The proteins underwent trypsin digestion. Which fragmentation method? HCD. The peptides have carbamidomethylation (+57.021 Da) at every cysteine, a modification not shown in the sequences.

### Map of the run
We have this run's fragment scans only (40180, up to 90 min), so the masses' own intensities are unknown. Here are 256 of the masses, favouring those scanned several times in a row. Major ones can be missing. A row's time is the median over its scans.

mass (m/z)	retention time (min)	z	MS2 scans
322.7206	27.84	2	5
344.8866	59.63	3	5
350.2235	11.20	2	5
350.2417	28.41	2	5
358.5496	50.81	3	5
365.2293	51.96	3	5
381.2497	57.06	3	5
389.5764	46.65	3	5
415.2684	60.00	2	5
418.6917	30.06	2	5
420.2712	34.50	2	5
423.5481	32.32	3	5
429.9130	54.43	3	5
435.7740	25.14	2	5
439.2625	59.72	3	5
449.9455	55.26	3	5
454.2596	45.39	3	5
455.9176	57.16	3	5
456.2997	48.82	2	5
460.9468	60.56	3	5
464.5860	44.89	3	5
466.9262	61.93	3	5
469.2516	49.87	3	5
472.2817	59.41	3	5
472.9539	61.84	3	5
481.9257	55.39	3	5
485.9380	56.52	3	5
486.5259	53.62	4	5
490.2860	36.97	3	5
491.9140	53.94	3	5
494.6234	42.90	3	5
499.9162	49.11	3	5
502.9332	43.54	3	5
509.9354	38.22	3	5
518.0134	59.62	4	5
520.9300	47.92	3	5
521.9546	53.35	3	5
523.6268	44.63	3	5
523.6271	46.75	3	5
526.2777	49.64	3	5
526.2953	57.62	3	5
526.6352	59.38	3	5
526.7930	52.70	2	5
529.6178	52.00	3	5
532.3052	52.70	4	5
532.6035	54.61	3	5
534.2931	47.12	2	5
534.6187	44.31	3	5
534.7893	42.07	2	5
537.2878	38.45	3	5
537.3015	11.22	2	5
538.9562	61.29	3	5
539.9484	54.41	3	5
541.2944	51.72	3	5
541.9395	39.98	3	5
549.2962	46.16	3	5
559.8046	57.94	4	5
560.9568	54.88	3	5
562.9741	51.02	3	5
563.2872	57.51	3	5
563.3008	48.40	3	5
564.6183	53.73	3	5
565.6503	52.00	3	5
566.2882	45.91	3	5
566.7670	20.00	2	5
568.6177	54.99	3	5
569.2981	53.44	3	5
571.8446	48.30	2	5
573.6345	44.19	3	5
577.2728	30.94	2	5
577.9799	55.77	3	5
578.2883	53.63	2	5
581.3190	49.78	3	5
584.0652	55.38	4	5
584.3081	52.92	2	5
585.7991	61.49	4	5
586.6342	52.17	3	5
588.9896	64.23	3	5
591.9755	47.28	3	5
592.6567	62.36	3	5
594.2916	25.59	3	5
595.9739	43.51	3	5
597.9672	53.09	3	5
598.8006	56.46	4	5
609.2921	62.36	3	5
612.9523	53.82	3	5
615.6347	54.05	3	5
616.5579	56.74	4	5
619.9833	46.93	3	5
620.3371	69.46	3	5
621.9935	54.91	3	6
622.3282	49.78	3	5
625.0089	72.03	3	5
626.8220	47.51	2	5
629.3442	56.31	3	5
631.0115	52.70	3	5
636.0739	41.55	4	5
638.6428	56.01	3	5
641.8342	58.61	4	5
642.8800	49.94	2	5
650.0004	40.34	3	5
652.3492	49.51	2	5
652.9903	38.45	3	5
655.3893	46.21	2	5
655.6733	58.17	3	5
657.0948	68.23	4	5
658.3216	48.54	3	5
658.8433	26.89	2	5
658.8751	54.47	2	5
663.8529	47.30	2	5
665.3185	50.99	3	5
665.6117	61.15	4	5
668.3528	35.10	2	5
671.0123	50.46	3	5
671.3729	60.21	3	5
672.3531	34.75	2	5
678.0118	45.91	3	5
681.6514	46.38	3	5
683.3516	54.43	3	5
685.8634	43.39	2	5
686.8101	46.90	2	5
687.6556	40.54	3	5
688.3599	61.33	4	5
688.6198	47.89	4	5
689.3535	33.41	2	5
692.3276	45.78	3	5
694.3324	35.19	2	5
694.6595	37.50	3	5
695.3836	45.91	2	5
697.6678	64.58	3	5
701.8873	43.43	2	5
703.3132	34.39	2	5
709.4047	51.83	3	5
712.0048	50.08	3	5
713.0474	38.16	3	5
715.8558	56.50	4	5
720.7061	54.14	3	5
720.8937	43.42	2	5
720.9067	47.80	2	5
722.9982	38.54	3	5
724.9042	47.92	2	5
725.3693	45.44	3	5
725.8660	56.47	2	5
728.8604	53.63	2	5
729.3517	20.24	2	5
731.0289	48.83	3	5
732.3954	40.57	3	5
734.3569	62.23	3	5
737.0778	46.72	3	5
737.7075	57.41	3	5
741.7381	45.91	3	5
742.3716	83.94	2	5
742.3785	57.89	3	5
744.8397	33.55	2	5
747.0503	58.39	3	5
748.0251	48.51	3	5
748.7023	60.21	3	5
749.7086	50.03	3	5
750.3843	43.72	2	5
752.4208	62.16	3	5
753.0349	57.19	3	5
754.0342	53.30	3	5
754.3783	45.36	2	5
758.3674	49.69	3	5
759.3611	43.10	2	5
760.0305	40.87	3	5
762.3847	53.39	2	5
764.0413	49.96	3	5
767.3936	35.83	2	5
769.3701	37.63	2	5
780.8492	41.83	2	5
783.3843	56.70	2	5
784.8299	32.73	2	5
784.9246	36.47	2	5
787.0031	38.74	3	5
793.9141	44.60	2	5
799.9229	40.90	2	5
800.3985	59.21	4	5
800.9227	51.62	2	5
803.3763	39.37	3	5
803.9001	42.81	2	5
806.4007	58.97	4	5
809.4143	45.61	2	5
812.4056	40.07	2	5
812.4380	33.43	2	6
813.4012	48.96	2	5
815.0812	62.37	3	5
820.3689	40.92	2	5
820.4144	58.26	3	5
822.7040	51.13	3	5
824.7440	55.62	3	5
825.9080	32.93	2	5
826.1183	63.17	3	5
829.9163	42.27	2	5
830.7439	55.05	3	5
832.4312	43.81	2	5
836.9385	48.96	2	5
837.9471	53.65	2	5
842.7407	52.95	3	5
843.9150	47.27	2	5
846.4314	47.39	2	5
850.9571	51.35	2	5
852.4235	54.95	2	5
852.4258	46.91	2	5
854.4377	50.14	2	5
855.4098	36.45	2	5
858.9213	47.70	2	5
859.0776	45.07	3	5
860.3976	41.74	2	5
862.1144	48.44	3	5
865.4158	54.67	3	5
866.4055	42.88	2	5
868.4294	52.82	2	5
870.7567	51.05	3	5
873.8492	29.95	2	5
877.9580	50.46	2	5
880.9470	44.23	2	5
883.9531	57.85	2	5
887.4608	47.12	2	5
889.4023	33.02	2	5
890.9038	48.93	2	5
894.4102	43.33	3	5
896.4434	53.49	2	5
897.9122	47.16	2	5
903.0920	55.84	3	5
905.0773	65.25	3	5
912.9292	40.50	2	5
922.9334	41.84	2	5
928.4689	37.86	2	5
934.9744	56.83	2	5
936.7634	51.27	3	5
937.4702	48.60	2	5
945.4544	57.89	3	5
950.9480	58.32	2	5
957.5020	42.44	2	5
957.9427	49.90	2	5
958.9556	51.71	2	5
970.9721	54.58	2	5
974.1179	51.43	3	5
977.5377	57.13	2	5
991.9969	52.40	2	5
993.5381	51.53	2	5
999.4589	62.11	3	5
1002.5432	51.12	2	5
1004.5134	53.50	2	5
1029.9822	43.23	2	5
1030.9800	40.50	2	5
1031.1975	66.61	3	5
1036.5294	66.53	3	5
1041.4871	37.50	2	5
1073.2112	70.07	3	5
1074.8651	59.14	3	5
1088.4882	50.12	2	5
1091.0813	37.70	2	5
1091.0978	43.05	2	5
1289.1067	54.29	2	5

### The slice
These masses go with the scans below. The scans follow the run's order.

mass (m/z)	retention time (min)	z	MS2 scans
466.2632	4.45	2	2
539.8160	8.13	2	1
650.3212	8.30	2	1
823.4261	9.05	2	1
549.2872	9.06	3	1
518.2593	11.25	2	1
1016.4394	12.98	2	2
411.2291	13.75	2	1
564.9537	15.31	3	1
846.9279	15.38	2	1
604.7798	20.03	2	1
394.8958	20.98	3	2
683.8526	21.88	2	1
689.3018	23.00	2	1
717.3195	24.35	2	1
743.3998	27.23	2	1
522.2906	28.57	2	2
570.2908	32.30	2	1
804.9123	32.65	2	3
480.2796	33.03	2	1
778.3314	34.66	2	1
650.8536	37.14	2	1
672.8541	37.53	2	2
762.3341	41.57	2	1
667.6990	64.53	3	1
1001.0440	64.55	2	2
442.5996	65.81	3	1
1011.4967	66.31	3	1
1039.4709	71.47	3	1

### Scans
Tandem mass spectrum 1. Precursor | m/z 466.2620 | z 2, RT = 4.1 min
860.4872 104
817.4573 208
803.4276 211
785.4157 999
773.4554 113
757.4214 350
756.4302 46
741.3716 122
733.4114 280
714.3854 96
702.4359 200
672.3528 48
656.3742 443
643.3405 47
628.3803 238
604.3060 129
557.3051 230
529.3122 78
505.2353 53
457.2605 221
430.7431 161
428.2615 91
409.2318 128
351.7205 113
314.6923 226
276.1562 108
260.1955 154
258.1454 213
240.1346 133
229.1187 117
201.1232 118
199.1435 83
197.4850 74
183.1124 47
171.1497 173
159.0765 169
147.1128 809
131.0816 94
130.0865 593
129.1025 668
Assignments: 147.1128 -> y1 +K, 276.1562 -> y2 +E, 773.4554 -> y6, 860.4872 -> y7 +S, 430.7431 -> y7(2+), 159.0765 -> b2 +AS, 428.2615 -> b4 +LR, 557.3051 -> b5 +E, 656.3742 -> b6 +V, 785.4157 -> b7 +E, 129.1025 -> y1-18, 130.0865 -> y1-17, 258.1454 -> y2-18, 643.3405 -> y5-17, 756.4302 -> y6-17, 131.0816 -> a2, 529.3122 -> a5, 628.3803 -> a6, 757.4214 -> a7, 457.2605 -> precursor-18(2+), 183.1124 -> internal SL-18, 201.1232 -> internal SL, 229.1187 -> internal EV
Peptide candidates:
- ASLREVEK - 90%

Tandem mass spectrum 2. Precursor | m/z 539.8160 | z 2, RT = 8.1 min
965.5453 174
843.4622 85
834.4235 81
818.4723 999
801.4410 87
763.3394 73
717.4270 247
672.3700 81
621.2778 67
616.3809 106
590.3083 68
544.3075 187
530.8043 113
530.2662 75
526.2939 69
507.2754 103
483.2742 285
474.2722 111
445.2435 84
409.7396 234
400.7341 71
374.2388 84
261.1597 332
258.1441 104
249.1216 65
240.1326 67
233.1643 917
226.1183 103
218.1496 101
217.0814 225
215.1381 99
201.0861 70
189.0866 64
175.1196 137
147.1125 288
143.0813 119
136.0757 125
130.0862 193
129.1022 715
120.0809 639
Assignments: 147.1125 -> y1 +K, 374.2388 -> y3 +VQ, 616.3809 -> y5 +NK, 717.4270 -> y6 +T, 818.4723 -> y7 +T, 409.7396 -> y7(2+), 965.5453 -> y8 +F, 483.2742 -> y8(2+), 261.1597 -> b2 +LF, 129.1022 -> y1-18, 130.0862 -> y1-17, 258.1441 -> y2-17, 801.4410 -> y7-17, 400.7341 -> y7-18(2+), 474.2722 -> y8-18(2+), 445.2435 -> b4-18, 233.1643 -> a2, 530.8043 -> precursor-18(2+), 249.1216 -> internal FT, 120.0809 -> immonium F
Peptide candidates:
- LFTTNKVQK - 99%

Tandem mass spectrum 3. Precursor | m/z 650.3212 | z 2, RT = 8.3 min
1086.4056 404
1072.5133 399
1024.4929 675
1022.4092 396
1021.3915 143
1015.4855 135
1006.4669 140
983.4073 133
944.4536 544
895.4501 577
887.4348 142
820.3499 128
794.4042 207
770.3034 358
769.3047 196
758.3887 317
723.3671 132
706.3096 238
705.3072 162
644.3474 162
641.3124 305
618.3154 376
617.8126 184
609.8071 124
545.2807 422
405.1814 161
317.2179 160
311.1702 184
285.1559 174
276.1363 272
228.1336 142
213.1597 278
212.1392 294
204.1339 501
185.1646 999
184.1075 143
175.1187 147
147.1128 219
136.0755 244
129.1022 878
Assignments: 147.1128 -> y1 +K, 204.1339 -> y2 +G, 317.2179 -> y3 +L, 723.3671 -> y6 +ENY, 794.4042 -> y7 +A, 895.4501 -> y8 +T, 1024.4929 -> y9 +E, 276.1363 -> b2 +M[+15.9949]K, 405.1814 -> b3 +E, 706.3096 -> b6 +TAE, 820.3499 -> b7 +N, 983.4073 -> b8 +Y, 129.1022 -> y1-18, 212.1392 -> b2-64, 618.3154 -> precursor-64(2+), 641.3124 -> precursor-18(2+), 136.0755 -> immonium Y
Peptide candidates:
- M[+15.9949]KETAENYLGK - 90%

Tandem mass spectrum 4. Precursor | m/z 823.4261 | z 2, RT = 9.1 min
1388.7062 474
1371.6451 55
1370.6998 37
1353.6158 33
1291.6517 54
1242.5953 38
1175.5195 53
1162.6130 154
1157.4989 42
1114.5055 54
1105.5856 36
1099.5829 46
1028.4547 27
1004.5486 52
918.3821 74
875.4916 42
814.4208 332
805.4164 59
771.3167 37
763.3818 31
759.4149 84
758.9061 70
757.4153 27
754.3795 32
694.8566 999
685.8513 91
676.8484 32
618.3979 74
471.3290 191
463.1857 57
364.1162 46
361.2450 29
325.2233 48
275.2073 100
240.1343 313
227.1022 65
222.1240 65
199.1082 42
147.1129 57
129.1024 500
Assignments: 147.1129 -> y1 +K, 275.2073 -> y2 +K, 471.3290 -> y4 +PV, 618.3979 -> y5 +F, 875.4916 -> y7 +QE, 1004.5486 -> y8 +E, 1105.5856 -> y9 +T, 1162.6130 -> y10 +G, 1291.6517 -> y11 +E, 1388.7062 -> y12 +P, 694.8566 -> y12(2+), 758.9061 -> y13(2+) +K, 1028.4547 -> b9, 1175.5195 -> b10 +F, 1371.6451 -> b12 +PV, 129.1024 -> y1-18, 1370.6998 -> y12-18, 685.8513 -> y12-18(2+), 240.1343 -> b2-18, 814.4208 -> precursor-18(2+), 199.1082 -> internal PE-28, 227.1022 -> internal PE, 325.2233 -> internal PVK
Peptide candidates:
- EKPEGTEQEFPVKK - 99%

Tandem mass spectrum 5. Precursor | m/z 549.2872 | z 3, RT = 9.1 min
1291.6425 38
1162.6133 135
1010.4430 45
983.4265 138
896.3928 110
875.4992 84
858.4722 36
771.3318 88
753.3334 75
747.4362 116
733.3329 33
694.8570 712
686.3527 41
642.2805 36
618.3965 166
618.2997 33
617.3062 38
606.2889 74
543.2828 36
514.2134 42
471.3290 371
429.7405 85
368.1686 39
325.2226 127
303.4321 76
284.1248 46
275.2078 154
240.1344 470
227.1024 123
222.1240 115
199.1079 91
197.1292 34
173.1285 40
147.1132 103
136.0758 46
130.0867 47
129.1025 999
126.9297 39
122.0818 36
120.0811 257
The same neutral mass as scan 4, in a different charge state and at about the same time. Recurring here: that scan's y1, y2, y4, y5, y7, y10, y11 and y12(2+).
Assignments: 147.1132 -> y1 +K, 275.2078 -> y2 +K, 471.3290 -> y4 +PV, 618.3965 -> y5 +F, 747.4362 -> y6 +E, 875.4992 -> y7 +Q, 1162.6133 -> y10 +GTE, 1291.6425 -> y11 +E, 694.8570 -> y12(2+) +P, 129.1025 -> y1-18, 130.0867 -> y1-17, 858.4722 -> y7-17, 429.7405 -> y7-17(2+), 240.1344 -> b2-18, 753.3334 -> b7-18, 1010.4430 -> b9-18, 543.2828 -> precursor-18(3+), 197.1292 -> internal PV, 199.1079 -> internal PE-28, 227.1024 -> internal PE, 284.1248 -> internal PEG, 325.2226 -> internal PVK, 514.2134 -> internal PEGTE, 120.0811 -> immonium F
Peptide candidates:
- EKPEGTEQEFPVKK - 99%

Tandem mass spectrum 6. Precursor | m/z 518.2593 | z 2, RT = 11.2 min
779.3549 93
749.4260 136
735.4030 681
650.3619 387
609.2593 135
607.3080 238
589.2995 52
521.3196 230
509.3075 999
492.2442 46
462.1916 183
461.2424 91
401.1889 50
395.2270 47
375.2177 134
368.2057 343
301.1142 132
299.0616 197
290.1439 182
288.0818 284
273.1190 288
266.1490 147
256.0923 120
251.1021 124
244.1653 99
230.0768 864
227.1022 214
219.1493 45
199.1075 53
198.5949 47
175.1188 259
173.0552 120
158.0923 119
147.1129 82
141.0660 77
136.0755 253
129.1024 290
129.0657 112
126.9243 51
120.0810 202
Assignments: 147.1129 -> y1 +K, 244.1653 -> y2 +P, 509.3075 -> y5 +PPA, 735.4030 -> y7 +PE, 368.2057 -> y7(2+), 230.0768 -> b3 +GGD, 301.1142 -> b4 +A, 129.1024 -> y1-18, 395.2270 -> y4-17, 273.1190 -> a4, 173.0552 -> internal GD, 199.1075 -> internal PE-28, 227.1022 -> internal PE, 266.1490 -> internal PPA, 492.2442 -> internal PEPPA, 589.2995 -> internal PEPPAP
Peptide candidates:
- GGDAPEPPAPK - 99%

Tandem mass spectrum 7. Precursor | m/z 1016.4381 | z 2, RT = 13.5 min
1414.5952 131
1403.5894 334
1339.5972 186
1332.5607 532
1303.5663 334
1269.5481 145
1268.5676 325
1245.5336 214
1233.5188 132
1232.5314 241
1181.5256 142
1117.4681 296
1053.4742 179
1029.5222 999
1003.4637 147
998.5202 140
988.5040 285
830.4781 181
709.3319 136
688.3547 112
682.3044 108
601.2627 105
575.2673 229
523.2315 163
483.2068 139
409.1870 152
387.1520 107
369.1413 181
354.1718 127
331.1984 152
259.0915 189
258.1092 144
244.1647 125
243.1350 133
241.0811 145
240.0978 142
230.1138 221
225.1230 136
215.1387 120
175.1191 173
Assignments: 244.1647 -> y2 +PK, 331.1984 -> y3 +S, 575.2673 -> y5 +ED, 688.3547 -> y6 +I, 1003.4637 -> y9 +DEA, 1232.5314 -> y11 +ND, 1303.5663 -> y12 +A, 230.1138 -> b2 +TQ, 601.2627 -> b5 +QNE, 1414.5952 -> y13-17
Peptide candidates:
- TQQNEQANDDEAIEDSPK - 99%

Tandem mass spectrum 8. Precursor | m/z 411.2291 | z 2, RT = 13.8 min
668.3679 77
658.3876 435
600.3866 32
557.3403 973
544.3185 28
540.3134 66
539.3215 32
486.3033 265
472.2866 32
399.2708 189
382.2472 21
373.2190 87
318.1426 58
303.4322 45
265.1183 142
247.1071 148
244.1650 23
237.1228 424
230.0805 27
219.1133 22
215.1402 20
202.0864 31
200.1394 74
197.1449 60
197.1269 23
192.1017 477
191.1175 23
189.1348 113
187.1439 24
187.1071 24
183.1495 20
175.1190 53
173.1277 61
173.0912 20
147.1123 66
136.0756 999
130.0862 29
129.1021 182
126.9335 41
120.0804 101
Assignments: none made
Peptide candidates: no confident match

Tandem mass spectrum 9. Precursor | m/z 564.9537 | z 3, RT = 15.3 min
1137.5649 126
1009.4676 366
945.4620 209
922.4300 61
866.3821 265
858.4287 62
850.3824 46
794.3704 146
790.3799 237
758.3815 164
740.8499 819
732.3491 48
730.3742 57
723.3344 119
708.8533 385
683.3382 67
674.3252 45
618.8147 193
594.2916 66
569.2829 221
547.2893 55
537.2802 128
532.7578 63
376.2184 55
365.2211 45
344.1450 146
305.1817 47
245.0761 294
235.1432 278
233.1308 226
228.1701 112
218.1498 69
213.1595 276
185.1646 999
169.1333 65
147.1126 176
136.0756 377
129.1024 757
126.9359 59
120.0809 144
Assignments: 147.1126 -> y1 +K, 305.1817 -> y3 +GT, 376.2184 -> y4 +A, 594.2916 -> y6 +AM[+15.9949], 723.3344 -> y7 +E, 794.3704 -> y8 +A, 922.4300 -> y9 +Q, 1009.4676 -> y10 +S, 1137.5649 -> y11 +K, 569.2829 -> y11(2+), 618.8147 -> y12(2+) +V, 683.3382 -> y13(2+) +E, 740.8499 -> y14(2+) +D, 790.3799 -> y15(2+) +V, 213.1595 -> b2 +IV, 129.1024 -> y1-18, 730.3742 -> y8-64, 858.4287 -> y9-64, 945.4620 -> y10-64, 537.2802 -> y11-64(2+), 674.3252 -> y13-18(2+), 708.8533 -> y14-64(2+), 758.3815 -> y15-64(2+), 185.1646 -> a2, 228.1701 -> internal VK, 245.0761 -> internal DE, 344.1450 -> internal VDE
Peptide candidates:
- IVDEVKSQAEAM[+15.9949]AGTK - 99%

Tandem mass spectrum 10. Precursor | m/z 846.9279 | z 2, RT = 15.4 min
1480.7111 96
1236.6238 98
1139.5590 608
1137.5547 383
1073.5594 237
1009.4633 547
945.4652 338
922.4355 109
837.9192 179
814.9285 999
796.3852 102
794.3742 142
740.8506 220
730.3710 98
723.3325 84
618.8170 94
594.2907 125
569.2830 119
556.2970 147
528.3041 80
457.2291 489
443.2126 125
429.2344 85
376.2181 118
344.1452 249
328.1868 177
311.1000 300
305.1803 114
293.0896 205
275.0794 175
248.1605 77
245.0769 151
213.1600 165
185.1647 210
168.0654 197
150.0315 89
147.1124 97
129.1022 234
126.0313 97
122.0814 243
The same neutral mass as scan 9, in a different charge state and at about the same time. The peaks in common include scan 9's y7, y8, y9, y10, y11, y11(2+), y12(2+) and y14(2+).
Assignments: 147.1124 -> y1 +K, 248.1605 -> y2 +T, 305.1803 -> y3 +G, 376.2181 -> y4 +A, 594.2907 -> y6 +AM[+15.9949], 723.3325 -> y7 +E, 794.3742 -> y8 +A, 922.4355 -> y9 +Q, 1009.4633 -> y10 +S, 1137.5547 -> y11 +K, 569.2830 -> y11(2+), 1236.6238 -> y12 +V, 618.8170 -> y12(2+), 740.8506 -> y14(2+) +DE, 213.1600 -> b2 +IV, 328.1868 -> b3 +D, 457.2291 -> b4 +E, 556.2970 -> b5 +V, 129.1022 -> y1-18, 730.3710 -> y8-64, 945.4652 -> y10-64, 1073.5594 -> y11-64, 185.1647 -> a2, 429.2344 -> a4, 528.3041 -> a5, 814.9285 -> precursor-64(2+), 837.9192 -> precursor-18(2+), 245.0769 -> internal DE, 344.1452 -> internal VDE, 443.2126 -> internal VDEV
Peptide candidates:
- IVDEVKSQAEAM[+15.9949]AGTK - 99%

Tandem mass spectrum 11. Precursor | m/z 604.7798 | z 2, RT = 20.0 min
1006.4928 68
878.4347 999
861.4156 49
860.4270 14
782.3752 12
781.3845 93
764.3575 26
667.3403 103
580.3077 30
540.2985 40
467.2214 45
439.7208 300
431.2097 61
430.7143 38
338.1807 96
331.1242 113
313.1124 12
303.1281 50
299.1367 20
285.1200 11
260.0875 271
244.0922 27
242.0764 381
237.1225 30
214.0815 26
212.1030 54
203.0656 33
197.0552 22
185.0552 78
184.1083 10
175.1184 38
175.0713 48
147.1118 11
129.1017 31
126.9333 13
Assignments: 175.1184 -> y1 +R, 338.1807 -> y2 +Y, 467.2214 -> y3 +E, 580.3077 -> y4 +L, 667.3403 -> y5 +S, 781.3845 -> y6 +N, 878.4347 -> y7 +P, 439.7208 -> y7(2+), 1006.4928 -> y9 +GA, 203.0656 -> b2 +DS, 260.0875 -> b3 +G, 331.1242 -> b4 +A, 764.3575 -> y6-17, 860.4270 -> y7-18, 861.4156 -> y7-17, 430.7143 -> y7-18(2+), 431.2097 -> y7-17(2+), 185.0552 -> b2-18, 242.0764 -> b3-18, 313.1124 -> b4-18, 175.0713 -> a2, 303.1281 -> a4, 184.1083 -> internal PN-28, 212.1030 -> internal PN, 299.1367 -> internal PNS
Peptide candidates:
- DSGAPNSLEYR - 99%

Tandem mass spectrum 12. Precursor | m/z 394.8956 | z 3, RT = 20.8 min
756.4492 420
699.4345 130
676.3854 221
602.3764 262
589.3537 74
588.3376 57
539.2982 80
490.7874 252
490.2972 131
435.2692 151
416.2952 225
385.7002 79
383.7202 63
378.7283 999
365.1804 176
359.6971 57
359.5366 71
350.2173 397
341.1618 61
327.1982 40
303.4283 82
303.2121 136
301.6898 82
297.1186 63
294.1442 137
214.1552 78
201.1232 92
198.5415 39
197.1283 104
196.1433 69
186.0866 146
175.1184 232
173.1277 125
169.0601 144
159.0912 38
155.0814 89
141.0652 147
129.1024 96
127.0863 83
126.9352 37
Assignments: 175.1184 -> y1 +R, 303.2121 -> y2 +K, 416.2952 -> y3 +I, 602.3764 -> y4 +W, 301.6898 -> y4(2+), 699.4345 -> y5 +P, 350.2173 -> y5(2+), 756.4492 -> y6 +G, 378.7283 -> y6(2+), 435.2692 -> y7(2+) +I, 186.0866 -> b2 +AN, 490.7874 -> y8-17(2+), 169.0601 -> b2-17, 297.1186 -> b3-17, 127.0863 -> internal GP-28, 155.0814 -> internal GP, 341.1618 -> internal GPW, 159.0912 -> immonium W
Peptide candidates:
- ANQIGPWIKR - 99%

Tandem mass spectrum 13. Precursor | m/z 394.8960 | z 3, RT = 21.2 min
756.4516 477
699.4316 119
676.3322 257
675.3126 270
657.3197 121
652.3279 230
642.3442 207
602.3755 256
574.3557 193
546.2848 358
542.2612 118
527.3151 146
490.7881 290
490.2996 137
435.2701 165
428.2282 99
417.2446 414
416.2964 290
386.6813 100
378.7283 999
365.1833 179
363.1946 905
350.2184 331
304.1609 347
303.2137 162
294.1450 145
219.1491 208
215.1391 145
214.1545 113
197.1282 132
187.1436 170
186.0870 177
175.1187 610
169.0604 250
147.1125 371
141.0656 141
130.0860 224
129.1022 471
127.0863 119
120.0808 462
The same precursor as scan 12 and at about the same time. Recurring here: that scan's y2, y3, y4, y5, y5(2+), y6, y6(2+) and y7(2+).
Assignments: 175.1187 -> y1 +R, 303.2137 -> y2 +K, 416.2964 -> y3 +I, 602.3755 -> y4 +W, 699.4316 -> y5 +P, 350.2184 -> y5(2+), 756.4516 -> y6 +G, 378.7283 -> y6(2+), 435.2701 -> y7(2+) +I, 186.0870 -> b2 +AN, 490.7881 -> y8-17(2+), 169.0604 -> b2-17
Peptide candidates:
- ANQIGPWIKR - 99%

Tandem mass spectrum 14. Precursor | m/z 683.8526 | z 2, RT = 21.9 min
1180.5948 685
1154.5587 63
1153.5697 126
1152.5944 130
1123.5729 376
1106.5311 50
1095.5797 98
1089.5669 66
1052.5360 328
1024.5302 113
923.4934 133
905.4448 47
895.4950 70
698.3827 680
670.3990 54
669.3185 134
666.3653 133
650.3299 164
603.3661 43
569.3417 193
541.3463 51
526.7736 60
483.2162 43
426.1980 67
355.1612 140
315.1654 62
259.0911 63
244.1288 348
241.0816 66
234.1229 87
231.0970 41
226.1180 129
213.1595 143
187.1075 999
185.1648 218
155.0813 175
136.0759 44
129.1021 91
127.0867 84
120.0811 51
Assignments: 187.1075 -> y2 +PA, 244.1288 -> y3 +G, 315.1654 -> y4 +A, 669.3185 -> y7 +PQE, 569.3417 -> b5, 698.3827 -> b6 +E, 923.4934 -> b8 +PQ, 1052.5360 -> b9 +E, 526.7736 -> b9(2+), 1123.5729 -> b10 +A, 1180.5948 -> b11 +G, 226.1180 -> y3-18, 426.1980 -> y5-18, 541.3463 -> a5, 895.4950 -> a8, 1095.5797 -> a10, 1152.5944 -> a11, 127.0867 -> internal GP-28, 155.0813 -> internal GP, 355.1612 -> internal EPQ, 483.2162 -> internal PQEAG
Peptide candidates:
- RVEAIEPQEAGPA - 99%

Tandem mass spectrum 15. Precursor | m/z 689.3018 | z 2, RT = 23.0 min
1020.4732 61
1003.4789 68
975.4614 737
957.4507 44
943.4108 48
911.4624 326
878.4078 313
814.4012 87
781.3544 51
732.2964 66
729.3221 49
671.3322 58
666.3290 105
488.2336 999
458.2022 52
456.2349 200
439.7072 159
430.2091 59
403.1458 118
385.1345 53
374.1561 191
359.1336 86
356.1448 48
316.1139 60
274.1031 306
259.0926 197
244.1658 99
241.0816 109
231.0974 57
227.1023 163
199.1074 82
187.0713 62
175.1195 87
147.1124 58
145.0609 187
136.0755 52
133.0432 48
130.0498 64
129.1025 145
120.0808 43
Assignments: 147.1124 -> y1 +K, 244.1658 -> y2 +P, 666.3290 -> y6, 781.3544 -> y7 +D, 878.4078 -> y8 +P, 439.7072 -> y8(2+), 975.4614 -> y9 +P, 488.2336 -> y9(2+), 145.0609 -> b2 +SG, 274.1031 -> b3 +E, 403.1458 -> b4 +E, 129.1025 -> y1-18, 911.4624 -> y9-64, 957.4507 -> y9-18, 456.2349 -> y9-64(2+), 385.1345 -> b4-18, 187.0713 -> internal GE, 199.1074 -> internal EP-28, 227.1023 -> internal EP, 231.0974 -> internal EE-28, 241.0816 -> internal EE-18, 259.0926 -> internal EE, 316.1139 -> internal GEE, 356.1448 -> internal EEP, 120.0808 -> immonium F
Peptide candidates:
- SGEEPPDGFM[+15.9949]APK - 99%

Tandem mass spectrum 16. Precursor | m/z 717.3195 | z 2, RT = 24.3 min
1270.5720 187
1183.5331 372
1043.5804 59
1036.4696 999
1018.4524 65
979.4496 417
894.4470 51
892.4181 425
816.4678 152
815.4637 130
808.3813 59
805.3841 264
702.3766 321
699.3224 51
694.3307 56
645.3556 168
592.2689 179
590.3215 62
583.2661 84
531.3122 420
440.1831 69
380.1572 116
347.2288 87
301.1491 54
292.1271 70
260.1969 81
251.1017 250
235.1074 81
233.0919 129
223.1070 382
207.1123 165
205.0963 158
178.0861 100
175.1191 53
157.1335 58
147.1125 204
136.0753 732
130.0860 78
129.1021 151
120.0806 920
Assignments: 147.1125 -> y1 +K, 260.1969 -> y2 +L, 347.2288 -> y3 +S, 531.3122 -> y5 +PS, 645.3556 -> y6 +N, 805.3841 -> y7 +C, 892.4181 -> y8 +S, 979.4496 -> y9 +S, 1036.4696 -> y10 +G, 1183.5331 -> y11 +F, 592.2689 -> y11(2+), 1270.5720 -> y12 +S, 251.1017 -> b2 +YS, 129.1021 -> y1-18, 130.0860 -> y1-17, 1018.4524 -> y10-18, 583.2661 -> y11-18(2+), 233.0919 -> b2-18, 380.1572 -> b3-18, 223.1070 -> a2, 205.0963 -> internal FG, 207.1123 -> internal SF-28, 235.1074 -> internal SF, 292.1271 -> internal SFG, 120.0806 -> immonium F, 136.0753 -> immonium Y
Peptide candidates:
- YSFGSSCNPSSLK - 99%

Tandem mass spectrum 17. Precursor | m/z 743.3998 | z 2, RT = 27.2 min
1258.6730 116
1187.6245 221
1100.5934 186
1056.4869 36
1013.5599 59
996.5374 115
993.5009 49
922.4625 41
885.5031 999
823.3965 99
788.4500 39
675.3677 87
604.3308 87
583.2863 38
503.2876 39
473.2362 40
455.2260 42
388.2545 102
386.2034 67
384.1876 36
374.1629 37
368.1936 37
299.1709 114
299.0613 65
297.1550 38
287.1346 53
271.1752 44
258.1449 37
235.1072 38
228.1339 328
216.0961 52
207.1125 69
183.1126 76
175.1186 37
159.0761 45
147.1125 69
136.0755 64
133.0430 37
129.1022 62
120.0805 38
Assignments: 147.1125 -> y1 +K, 388.2545 -> y4 +AGL, 604.3308 -> y6 +TD, 675.3677 -> y7 +A, 788.4500 -> y8 +L, 885.5031 -> y9 +P, 1013.5599 -> y10 +Q, 1100.5934 -> y11 +S, 1187.6245 -> y12 +S, 1258.6730 -> y13 +A, 228.1339 -> b3 +GAV, 299.1709 -> b4 +A, 386.2034 -> b5 +S, 473.2362 -> b6 +S, 129.1022 -> y1-18, 996.5374 -> y10-17, 368.1936 -> b5-18, 455.2260 -> b6-18, 583.2863 -> b7-18, 271.1752 -> a4, 159.0761 -> internal AS, 216.0961 -> internal SQ, 258.1449 -> internal VAS
Peptide candidates:
- GAVASSQPLATDAGLK - 99%

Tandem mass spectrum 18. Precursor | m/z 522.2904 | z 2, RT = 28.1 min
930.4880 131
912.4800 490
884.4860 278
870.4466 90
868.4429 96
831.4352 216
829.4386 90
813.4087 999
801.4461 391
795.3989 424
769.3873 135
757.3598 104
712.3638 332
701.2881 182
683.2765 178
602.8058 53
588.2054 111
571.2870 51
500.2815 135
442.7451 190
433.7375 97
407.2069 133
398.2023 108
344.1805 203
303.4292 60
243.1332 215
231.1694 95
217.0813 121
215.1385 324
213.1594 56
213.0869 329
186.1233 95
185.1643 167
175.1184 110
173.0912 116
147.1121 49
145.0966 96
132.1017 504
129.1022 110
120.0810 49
Assignments: 132.1017 -> y1 +L, 231.1694 -> y2 +V, 801.4461 -> y7, 930.4880 -> y8 +E, 243.1332 -> b2 +LE, 344.1805 -> b3 +T, 500.2815 -> b4 +R, 712.3638 -> b6 +PD, 813.4087 -> b7 +T, 407.2069 -> b7(2+), 912.4800 -> b8 +V, 213.1594 -> y2-18, 795.3989 -> b7-18, 398.2023 -> b7-18(2+), 215.1385 -> a2, 884.4860 -> a8, 213.0869 -> internal PD, 217.0813 -> internal DT
Peptide candidates:
- LETRPDTVL - 99%

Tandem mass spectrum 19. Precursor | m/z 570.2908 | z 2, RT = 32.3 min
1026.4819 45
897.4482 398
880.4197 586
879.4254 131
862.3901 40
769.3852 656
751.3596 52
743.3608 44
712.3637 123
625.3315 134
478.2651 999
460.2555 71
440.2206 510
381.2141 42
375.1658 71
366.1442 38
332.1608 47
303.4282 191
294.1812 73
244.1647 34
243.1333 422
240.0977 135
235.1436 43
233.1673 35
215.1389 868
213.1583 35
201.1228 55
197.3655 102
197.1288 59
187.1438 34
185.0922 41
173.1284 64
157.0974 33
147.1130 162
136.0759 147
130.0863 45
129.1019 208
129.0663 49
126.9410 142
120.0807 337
Assignments: 147.1130 -> y1 +K, 294.1812 -> y2 +F, 381.2141 -> y3 +S, 478.2651 -> y4 +P, 625.3315 -> y5 +F, 712.3637 -> y6 +S, 769.3852 -> y7 +G, 897.4482 -> y8 +Q, 1026.4819 -> y9 +E, 243.1333 -> b2 +LE, 129.1019 -> y1-18, 130.0863 -> y1-17, 460.2555 -> y4-18, 879.4254 -> y8-18, 880.4197 -> y8-17, 440.2206 -> y8-18(2+), 215.1389 -> a2, 157.0974 -> internal PS-28, 185.0922 -> internal PS, 332.1608 -> internal SFP, 120.0807 -> immonium F
Peptide candidates:
- LEQGSFPSFK - 99%

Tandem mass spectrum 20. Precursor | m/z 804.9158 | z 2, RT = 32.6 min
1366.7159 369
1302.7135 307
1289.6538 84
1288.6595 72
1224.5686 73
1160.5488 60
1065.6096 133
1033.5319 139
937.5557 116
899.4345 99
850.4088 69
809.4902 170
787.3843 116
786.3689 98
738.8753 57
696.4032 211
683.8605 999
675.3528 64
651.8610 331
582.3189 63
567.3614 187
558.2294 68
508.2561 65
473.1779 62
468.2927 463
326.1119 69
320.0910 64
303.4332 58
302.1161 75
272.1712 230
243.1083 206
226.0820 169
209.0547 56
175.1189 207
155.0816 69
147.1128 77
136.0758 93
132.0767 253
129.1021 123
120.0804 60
Assignments: 175.1189 -> y1 +R, 272.1712 -> y2 +P, 468.2927 -> y4 +PV, 567.3614 -> y5 +V, 696.4032 -> y6 +E, 809.4902 -> y7 +I, 1065.6096 -> y9 +QQ, 1366.7159 -> y12 +PGM[+15.9949], 683.8605 -> y12(2+), 243.1083 -> b2 +NQ, 1302.7135 -> y12-64, 651.8610 -> y12-64(2+), 675.3528 -> y12-17(2+), 226.0820 -> b2-17, 155.0816 -> internal PG, 302.1161 -> internal PGM[+15.9949]
Peptide candidates:
- NQPGM[+15.9949]QQIEVPVPR - 99%

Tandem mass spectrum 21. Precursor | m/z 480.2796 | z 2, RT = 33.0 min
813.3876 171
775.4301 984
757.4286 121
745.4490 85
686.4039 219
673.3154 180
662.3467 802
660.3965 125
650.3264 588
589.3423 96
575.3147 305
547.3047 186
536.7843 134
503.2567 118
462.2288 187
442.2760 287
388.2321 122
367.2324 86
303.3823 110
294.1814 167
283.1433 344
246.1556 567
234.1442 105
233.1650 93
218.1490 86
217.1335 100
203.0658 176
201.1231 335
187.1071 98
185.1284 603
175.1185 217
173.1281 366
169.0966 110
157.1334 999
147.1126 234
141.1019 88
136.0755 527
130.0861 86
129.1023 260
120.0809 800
Assignments: 175.1185 -> y1 +R, 246.1556 -> y2 +A, 462.2288 -> y4 +TD, 575.3147 -> y5 +L, 662.3467 -> y6 +S, 775.4301 -> y7 +L, 185.1284 -> b2 +AI, 367.2324 -> b4-18, 157.1334 -> a2, 173.1281 -> internal LS-28, 201.1231 -> internal LS
Peptide candidates:
- AILSLTDAR - 98%

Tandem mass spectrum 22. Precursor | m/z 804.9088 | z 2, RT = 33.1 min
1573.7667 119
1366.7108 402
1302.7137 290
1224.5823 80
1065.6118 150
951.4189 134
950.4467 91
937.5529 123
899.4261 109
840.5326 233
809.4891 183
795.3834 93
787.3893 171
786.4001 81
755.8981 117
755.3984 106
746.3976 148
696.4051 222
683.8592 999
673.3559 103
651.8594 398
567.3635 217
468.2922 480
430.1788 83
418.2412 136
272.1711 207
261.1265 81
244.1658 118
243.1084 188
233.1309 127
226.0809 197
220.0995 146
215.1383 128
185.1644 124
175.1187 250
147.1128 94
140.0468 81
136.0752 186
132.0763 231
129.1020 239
Same precursor as scan 20 and at about the same time. The peaks in common include that scan's y2, y4, y5, y6, y7, y9, y12 and y12(2+).
Assignments: 175.1187 -> y1 +R, 272.1711 -> y2 +P, 468.2922 -> y4 +PV, 567.3635 -> y5 +V, 696.4051 -> y6 +E, 809.4891 -> y7 +I, 937.5529 -> y8 +Q, 1065.6118 -> y9 +Q, 1366.7108 -> y12 +PGM[+15.9949], 683.8592 -> y12(2+), 243.1084 -> b2 +NQ, 1302.7137 -> y12-64, 651.8594 -> y12-64(2+), 226.0809 -> b2-17
Peptide candidates:
- NQPGM[+15.9949]QQIEVPVPR - 99%

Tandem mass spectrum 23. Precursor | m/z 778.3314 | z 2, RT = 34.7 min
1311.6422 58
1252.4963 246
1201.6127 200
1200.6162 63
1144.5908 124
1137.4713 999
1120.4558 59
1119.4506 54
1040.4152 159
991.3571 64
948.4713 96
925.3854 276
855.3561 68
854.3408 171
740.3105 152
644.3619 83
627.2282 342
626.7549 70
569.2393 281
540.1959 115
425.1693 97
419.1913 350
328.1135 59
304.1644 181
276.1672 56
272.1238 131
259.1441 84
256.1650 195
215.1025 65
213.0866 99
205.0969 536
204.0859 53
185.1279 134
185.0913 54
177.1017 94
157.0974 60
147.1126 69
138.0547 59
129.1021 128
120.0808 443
Assignments: 147.1126 -> y1 +K, 425.1693 -> y3 +M[+31.9898]D, 540.1959 -> y4 +D, 627.2282 -> y5 +S, 740.3105 -> y6 +L, 925.3854 -> y8 +AN, 1040.4152 -> y9 +D, 1137.4713 -> y10 +P, 569.2393 -> y10(2+), 1252.4963 -> y11 +D, 626.7549 -> y11(2+), 205.0969 -> b2 +FG, 304.1644 -> b3 +V, 419.1913 -> b4 +D, 129.1021 -> y1-18, 1119.4506 -> y10-18, 177.1017 -> a2, 276.1672 -> a3, 157.0974 -> internal GV, 185.0913 -> internal DP-28, 213.0866 -> internal DP, 215.1025 -> internal VD, 272.1238 -> internal GVD, 328.1135 -> internal DPD, 120.0808 -> immonium F, 1120.4558 -> y10-18+i
Peptide candidates:
- FGVDPDANLSDM[+31.9898]DK - 90%

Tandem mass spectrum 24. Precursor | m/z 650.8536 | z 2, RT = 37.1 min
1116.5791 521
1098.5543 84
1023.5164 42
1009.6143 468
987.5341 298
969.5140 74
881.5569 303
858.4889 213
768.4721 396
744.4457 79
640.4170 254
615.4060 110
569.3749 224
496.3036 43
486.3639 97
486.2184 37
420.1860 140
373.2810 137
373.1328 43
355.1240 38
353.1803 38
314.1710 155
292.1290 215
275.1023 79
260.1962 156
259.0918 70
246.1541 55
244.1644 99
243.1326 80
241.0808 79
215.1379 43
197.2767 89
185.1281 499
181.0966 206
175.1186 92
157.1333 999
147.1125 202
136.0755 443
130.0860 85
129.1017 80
Assignments: 147.1125 -> y1 +K, 260.1962 -> y2 +L, 373.2810 -> y3 +L, 486.3639 -> y4 +L, 615.4060 -> y5 +E, 744.4457 -> y6 +E, 858.4889 -> y7 +N, 987.5341 -> y8 +E, 1116.5791 -> y9 +E, 185.1281 -> b2 +AL, 314.1710 -> b3 +E, 129.1017 -> y1-18, 130.0860 -> y1-17, 157.1333 -> a2, 215.1379 -> internal LE-28, 241.0808 -> internal EE-18, 243.1326 -> internal LE, 259.0918 -> internal EE, 355.1240 -> internal EEN-18, 373.1328 -> internal EEN, 486.2184 -> internal LEEN
Peptide candidates:
- ALEENEELLLK - 99%

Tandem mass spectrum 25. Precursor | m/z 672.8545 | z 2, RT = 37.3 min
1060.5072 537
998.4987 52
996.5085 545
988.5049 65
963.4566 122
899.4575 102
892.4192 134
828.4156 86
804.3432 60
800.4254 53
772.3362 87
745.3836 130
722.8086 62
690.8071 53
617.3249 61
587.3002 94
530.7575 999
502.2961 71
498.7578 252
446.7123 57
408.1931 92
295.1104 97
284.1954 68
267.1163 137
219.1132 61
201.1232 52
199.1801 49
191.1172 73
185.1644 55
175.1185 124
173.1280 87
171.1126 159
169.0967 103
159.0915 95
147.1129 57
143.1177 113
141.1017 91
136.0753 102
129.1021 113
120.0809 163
Assignments: 175.1185 -> y1 +R, 800.4254 -> y7, 988.5049 -> y9 +ST, 171.1126 -> b2 +VA, 143.1177 -> a2, 159.0915 -> immonium W
Peptide candidates:
- VAWSTATDQLPR - 90%

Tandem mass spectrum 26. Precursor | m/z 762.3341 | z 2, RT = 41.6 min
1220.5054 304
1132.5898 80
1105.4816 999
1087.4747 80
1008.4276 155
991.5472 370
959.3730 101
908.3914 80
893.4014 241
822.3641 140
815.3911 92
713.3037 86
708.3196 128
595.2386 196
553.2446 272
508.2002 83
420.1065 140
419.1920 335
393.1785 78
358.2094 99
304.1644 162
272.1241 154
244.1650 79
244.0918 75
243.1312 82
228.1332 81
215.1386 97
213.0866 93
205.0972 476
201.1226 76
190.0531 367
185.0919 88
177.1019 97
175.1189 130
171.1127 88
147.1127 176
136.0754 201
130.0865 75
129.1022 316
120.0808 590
Compared with scan 23, the neutral mass is about 31.99 Da lighter. The peaks in common include that scan's b2, b3, b4 and y1. Moved by the same mass: that scan's y3 to 393.1785, y5 to 595.2386, y6 to 708.3196, y8 to 893.4014, y9 to 1008.4276.
Assignments: 147.1127 -> y1 +K, 393.1785 -> y3 +MD, 595.2386 -> y5 +SD, 708.3196 -> y6 +L, 822.3641 -> y7 +N, 893.4014 -> y8 +A, 1008.4276 -> y9 +D, 1105.4816 -> y10 +P, 553.2446 -> y10(2+), 1220.5054 -> y11 +D, 205.0972 -> b2 +FG, 304.1644 -> b3 +V, 419.1920 -> b4 +D, 129.1022 -> y1-18, 130.0865 -> y1-17, 1087.4747 -> y10-18, 177.1019 -> a2, 185.0919 -> internal DP-28, 201.1226 -> internal LS, 213.0866 -> internal DP, 228.1332 -> internal NL, 272.1241 -> internal GVD, 120.0808 -> immonium F
Peptide candidates:
- FGVDPDANLSDMDK - 90%

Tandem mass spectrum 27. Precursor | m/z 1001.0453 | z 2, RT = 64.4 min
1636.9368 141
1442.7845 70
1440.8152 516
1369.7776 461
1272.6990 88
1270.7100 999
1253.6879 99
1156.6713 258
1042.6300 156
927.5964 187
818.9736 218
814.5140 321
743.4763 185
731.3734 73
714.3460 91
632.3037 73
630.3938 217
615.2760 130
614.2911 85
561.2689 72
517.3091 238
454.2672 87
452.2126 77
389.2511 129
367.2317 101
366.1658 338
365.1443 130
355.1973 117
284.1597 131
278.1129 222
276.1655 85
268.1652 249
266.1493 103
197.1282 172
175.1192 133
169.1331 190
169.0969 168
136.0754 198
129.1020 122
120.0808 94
Assignments: 175.1192 -> y1 +R, 276.1655 -> y2 +T, 389.2511 -> y3 +L, 517.3091 -> y4 +Q, 630.3938 -> y5 +L, 743.4763 -> y6 +L, 814.5140 -> y7 +A, 927.5964 -> y8 +I, 1042.6300 -> y9 +D, 1156.6713 -> y10 +N, 1270.7100 -> y11 +N, 1369.7776 -> y12 +V, 1440.8152 -> y13 +A, 1636.9368 -> y15 +PV, 818.9736 -> y15(2+), 278.1129 -> b2 +YN, 365.1443 -> b3 +S, 561.2689 -> b5 +PV, 632.3037 -> b6 +A, 731.3734 -> b7 +V, 1253.6879 -> y11-17, 614.2911 -> b6-18, 615.2760 -> b6-17, 714.3460 -> b7-17, 169.1331 -> internal PV-28, 197.1282 -> internal PV, 266.1493 -> internal SPV-18, 268.1652 -> internal PVA, 284.1597 -> internal SPV, 355.1973 -> internal SPVA, 367.2317 -> internal PVAV, 136.0754 -> immonium Y
Peptide candidates:
- YNSPVAVNNDIALLQLTR - 99%

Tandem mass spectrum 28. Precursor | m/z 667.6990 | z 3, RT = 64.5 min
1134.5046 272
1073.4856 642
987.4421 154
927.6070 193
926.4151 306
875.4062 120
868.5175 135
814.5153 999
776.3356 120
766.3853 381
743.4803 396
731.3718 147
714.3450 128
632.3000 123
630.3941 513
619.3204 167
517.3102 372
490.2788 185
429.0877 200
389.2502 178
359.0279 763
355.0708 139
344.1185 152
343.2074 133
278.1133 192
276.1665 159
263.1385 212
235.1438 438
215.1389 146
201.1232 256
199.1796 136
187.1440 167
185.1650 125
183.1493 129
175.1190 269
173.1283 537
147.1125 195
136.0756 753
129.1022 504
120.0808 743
Same neutral mass as scan 27, at another charge and at about the same time. The peaks in common include that scan's y1, y2, y3, y4, y5, y6, y7 and y8.
Assignments: 175.1190 -> y1 +R, 276.1665 -> y2 +T, 389.2502 -> y3 +L, 517.3102 -> y4 +Q, 630.3941 -> y5 +L, 743.4803 -> y6 +L, 814.5153 -> y7 +A, 927.6070 -> y8 +I, 278.1133 -> b2 +YN, 632.3000 -> b6, 731.3718 -> b7 +V, 714.3450 -> b7-17, 344.1185 -> internal NND, 136.0756 -> immonium Y
Peptide candidates:
- YNSPVAVNNDIALLQLTR - 99%

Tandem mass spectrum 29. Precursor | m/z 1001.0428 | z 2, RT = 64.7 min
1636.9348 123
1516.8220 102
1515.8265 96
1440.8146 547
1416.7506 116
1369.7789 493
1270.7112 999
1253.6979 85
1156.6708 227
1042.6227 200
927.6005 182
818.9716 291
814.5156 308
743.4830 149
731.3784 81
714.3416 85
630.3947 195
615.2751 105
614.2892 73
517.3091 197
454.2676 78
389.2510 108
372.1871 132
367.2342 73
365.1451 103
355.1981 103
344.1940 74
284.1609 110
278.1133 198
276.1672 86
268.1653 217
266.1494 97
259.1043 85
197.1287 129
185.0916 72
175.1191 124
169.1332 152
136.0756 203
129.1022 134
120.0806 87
The same neutral mass as scan 28, at another charge and at about the same time. Recurring here: that scan's y1, y2, y3, y4, y5, y6, y7 and y8.
Assignments: 175.1191 -> y1 +R, 276.1672 -> y2 +T, 389.2510 -> y3 +L, 517.3091 -> y4 +Q, 630.3947 -> y5 +L, 743.4830 -> y6 +L, 814.5156 -> y7 +A, 927.6005 -> y8 +I, 1042.6227 -> y9 +D, 1156.6708 -> y10 +N, 1270.7112 -> y11 +N, 1369.7789 -> y12 +V, 1440.8146 -> y13 +A, 1636.9348 -> y15 +PV, 818.9716 -> y15(2+), 278.1133 -> b2 +YN, 365.1451 -> b3 +S, 731.3784 -> b7, 1253.6979 -> y11-17, 614.2892 -> b6-18, 615.2751 -> b6-17, 714.3416 -> b7-17, 169.1332 -> internal PV-28, 185.0916 -> internal SP, 197.1287 -> internal PV, 266.1494 -> internal SPV-18, 268.1653 -> internal PVA, 284.1609 -> internal SPV, 355.1981 -> internal SPVA, 367.2342 -> internal PVAV, 136.0756 -> immonium Y
Peptide candidates:
- YNSPVAVNNDIALLQLTR - 99%

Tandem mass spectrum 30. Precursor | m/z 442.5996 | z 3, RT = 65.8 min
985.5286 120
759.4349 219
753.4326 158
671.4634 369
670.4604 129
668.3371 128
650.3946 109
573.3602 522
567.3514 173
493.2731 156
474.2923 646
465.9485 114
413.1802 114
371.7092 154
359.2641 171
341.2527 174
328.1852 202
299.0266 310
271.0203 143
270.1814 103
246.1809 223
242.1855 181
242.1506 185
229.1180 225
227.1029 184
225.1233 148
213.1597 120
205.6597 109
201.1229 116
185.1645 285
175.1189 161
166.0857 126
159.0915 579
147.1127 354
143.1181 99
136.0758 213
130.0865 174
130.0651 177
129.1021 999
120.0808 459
Assignments: 147.1127 -> y1 +K, 246.1809 -> y2 +V, 359.2641 -> y3 +L, 474.2923 -> y4 +D, 573.3602 -> y5 +V, 759.4349 -> y6 +W, 985.5286 -> y8 +PE, 493.2731 -> y8(2+), 242.1855 -> b2 +LK, 341.2527 -> b3 +V, 567.3514 -> b5 +PE, 753.4326 -> b6 +W, 129.1021 -> y1-18, 130.0865 -> y1-17, 371.7092 -> y6-17(2+), 185.1645 -> internal LV-28, 201.1229 -> internal DL-28, 213.1597 -> internal LV, 227.1029 -> internal PE, 229.1180 -> internal DL, 328.1852 -> internal VDL, 413.1802 -> internal PEW, 159.0915 -> immonium W
Peptide candidates:
- LKVPEWVDLVK - 99%

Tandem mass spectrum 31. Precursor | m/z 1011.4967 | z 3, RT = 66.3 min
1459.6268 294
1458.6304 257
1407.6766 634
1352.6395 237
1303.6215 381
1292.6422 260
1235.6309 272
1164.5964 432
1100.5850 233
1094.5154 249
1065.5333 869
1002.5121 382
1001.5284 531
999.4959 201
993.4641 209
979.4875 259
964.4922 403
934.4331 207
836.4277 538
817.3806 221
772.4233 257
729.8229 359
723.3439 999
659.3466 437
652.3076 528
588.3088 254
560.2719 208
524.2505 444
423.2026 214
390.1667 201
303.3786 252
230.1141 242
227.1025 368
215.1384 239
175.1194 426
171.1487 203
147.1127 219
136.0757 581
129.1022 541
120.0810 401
Assignments: 175.1194 -> y1 +R, 423.2026 -> y3 +TM[+15.9949], 524.2505 -> y4 +T, 652.3076 -> y5 +Q, 723.3439 -> y6 +A, 836.4277 -> y7 +L, 964.4922 -> y8 +Q, 1065.5333 -> y9 +T, 1164.5964 -> y10 +V, 1235.6309 -> y11 +A, 1094.5154 -> y19(2+), 1292.6422 -> b12, 1407.6766 -> b13 +D, 817.3806 -> b15(2+) +PE, 934.4331 -> b17(2+) +YA, 588.3088 -> y5-64, 659.3466 -> y6-64, 1001.5284 -> y9-64, 171.1487 -> a2, 227.1025 -> internal PE, 230.1141 -> internal TQ, 390.1667 -> internal PEY, 560.2719 -> internal PEYAV, 120.0810 -> immonium F, 136.0757 -> immonium Y
Peptide candidates:
- VVDPFKASYGVEDPEYAVTQLAQTTM[+15.9949]R via the M+1 peak - 99%

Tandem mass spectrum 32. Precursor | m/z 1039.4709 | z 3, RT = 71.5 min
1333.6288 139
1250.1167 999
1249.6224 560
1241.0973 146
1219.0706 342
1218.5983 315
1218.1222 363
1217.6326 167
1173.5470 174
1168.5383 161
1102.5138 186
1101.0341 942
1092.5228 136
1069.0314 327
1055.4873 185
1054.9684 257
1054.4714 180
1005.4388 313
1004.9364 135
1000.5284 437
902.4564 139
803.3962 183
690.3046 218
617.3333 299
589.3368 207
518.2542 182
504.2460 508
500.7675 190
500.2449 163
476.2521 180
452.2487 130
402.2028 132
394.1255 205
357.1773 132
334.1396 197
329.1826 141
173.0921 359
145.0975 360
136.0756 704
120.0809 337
Assignments: 1173.5470 -> y10, 1004.9364 -> y17(2+), 1054.4714 -> y18(2+) +V, 1168.5383 -> y20(2+) +N[+0.9840]L, 173.0921 -> b2 +TA, 476.2521 -> y4-17, 1102.5138 -> y19-17(2+), 145.0975 -> a2, 334.1396 -> internal EFG, 394.1255 -> internal YDD, 120.0809 -> immonium F, 136.0756 -> immonium Y, 1005.4388 -> y17(2+)+i, 1054.9684 -> y18(2+)+i
Peptide candidates:
- TAYDDLTN[+0.9840]LVAETEEEFGTTEEYKM[+15.9949]AK via the M+1 peak - 45%
- TAYDDLTNLVAETEEEFGTTEEYKM[+15.9949]AK via the M+2 peak - 15%

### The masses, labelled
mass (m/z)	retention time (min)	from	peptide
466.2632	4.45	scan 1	ASLREVEK
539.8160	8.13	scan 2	LFTTNKVQK
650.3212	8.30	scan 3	M[+15.9949]KETAENYLGK
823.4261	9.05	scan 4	EKPEGTEQEFPVKK
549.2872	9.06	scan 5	EKPEGTEQEFPVKK
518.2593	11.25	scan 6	GGDAPEPPAPK
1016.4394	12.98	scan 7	TQQNEQANDDEAIEDSPK
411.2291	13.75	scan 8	not assigned
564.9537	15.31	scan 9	IVDEVKSQAEAM[+15.9949]AGTK
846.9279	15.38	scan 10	IVDEVKSQAEAM[+15.9949]AGTK
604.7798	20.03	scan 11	DSGAPNSLEYR
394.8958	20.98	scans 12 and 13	ANQIGPWIKR
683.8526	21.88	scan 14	RVEAIEPQEAGPA
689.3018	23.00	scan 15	SGEEPPDGFM[+15.9949]APK
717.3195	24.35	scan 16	YSFGSSCNPSSLK
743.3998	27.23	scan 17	GAVASSQPLATDAGLK
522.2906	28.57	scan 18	LETRPDTVL
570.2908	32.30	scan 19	LEQGSFPSFK
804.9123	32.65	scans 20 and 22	NQPGM[+15.9949]QQIEVPVPR
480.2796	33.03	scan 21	AILSLTDAR
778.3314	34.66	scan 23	FGVDPDANLSDM[+31.9898]DK
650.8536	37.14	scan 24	ALEENEELLLK
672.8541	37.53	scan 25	VAWSTATDQLPR
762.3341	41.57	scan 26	FGVDPDANLSDMDK
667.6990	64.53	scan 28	YNSPVAVNNDIALLQLTR
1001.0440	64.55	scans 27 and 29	YNSPVAVNNDIALLQLTR
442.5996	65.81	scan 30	LKVPEWVDLVK
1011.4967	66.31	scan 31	VVDPFKASYGVEDPEYAVTQLAQTTM[+15.9949]R via the M+1 peak
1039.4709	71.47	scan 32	TAYDDLTN[+0.9840]LVAETEEEFGTTEEYKM[+15.9949]AK via the M+1 peak (only a guess)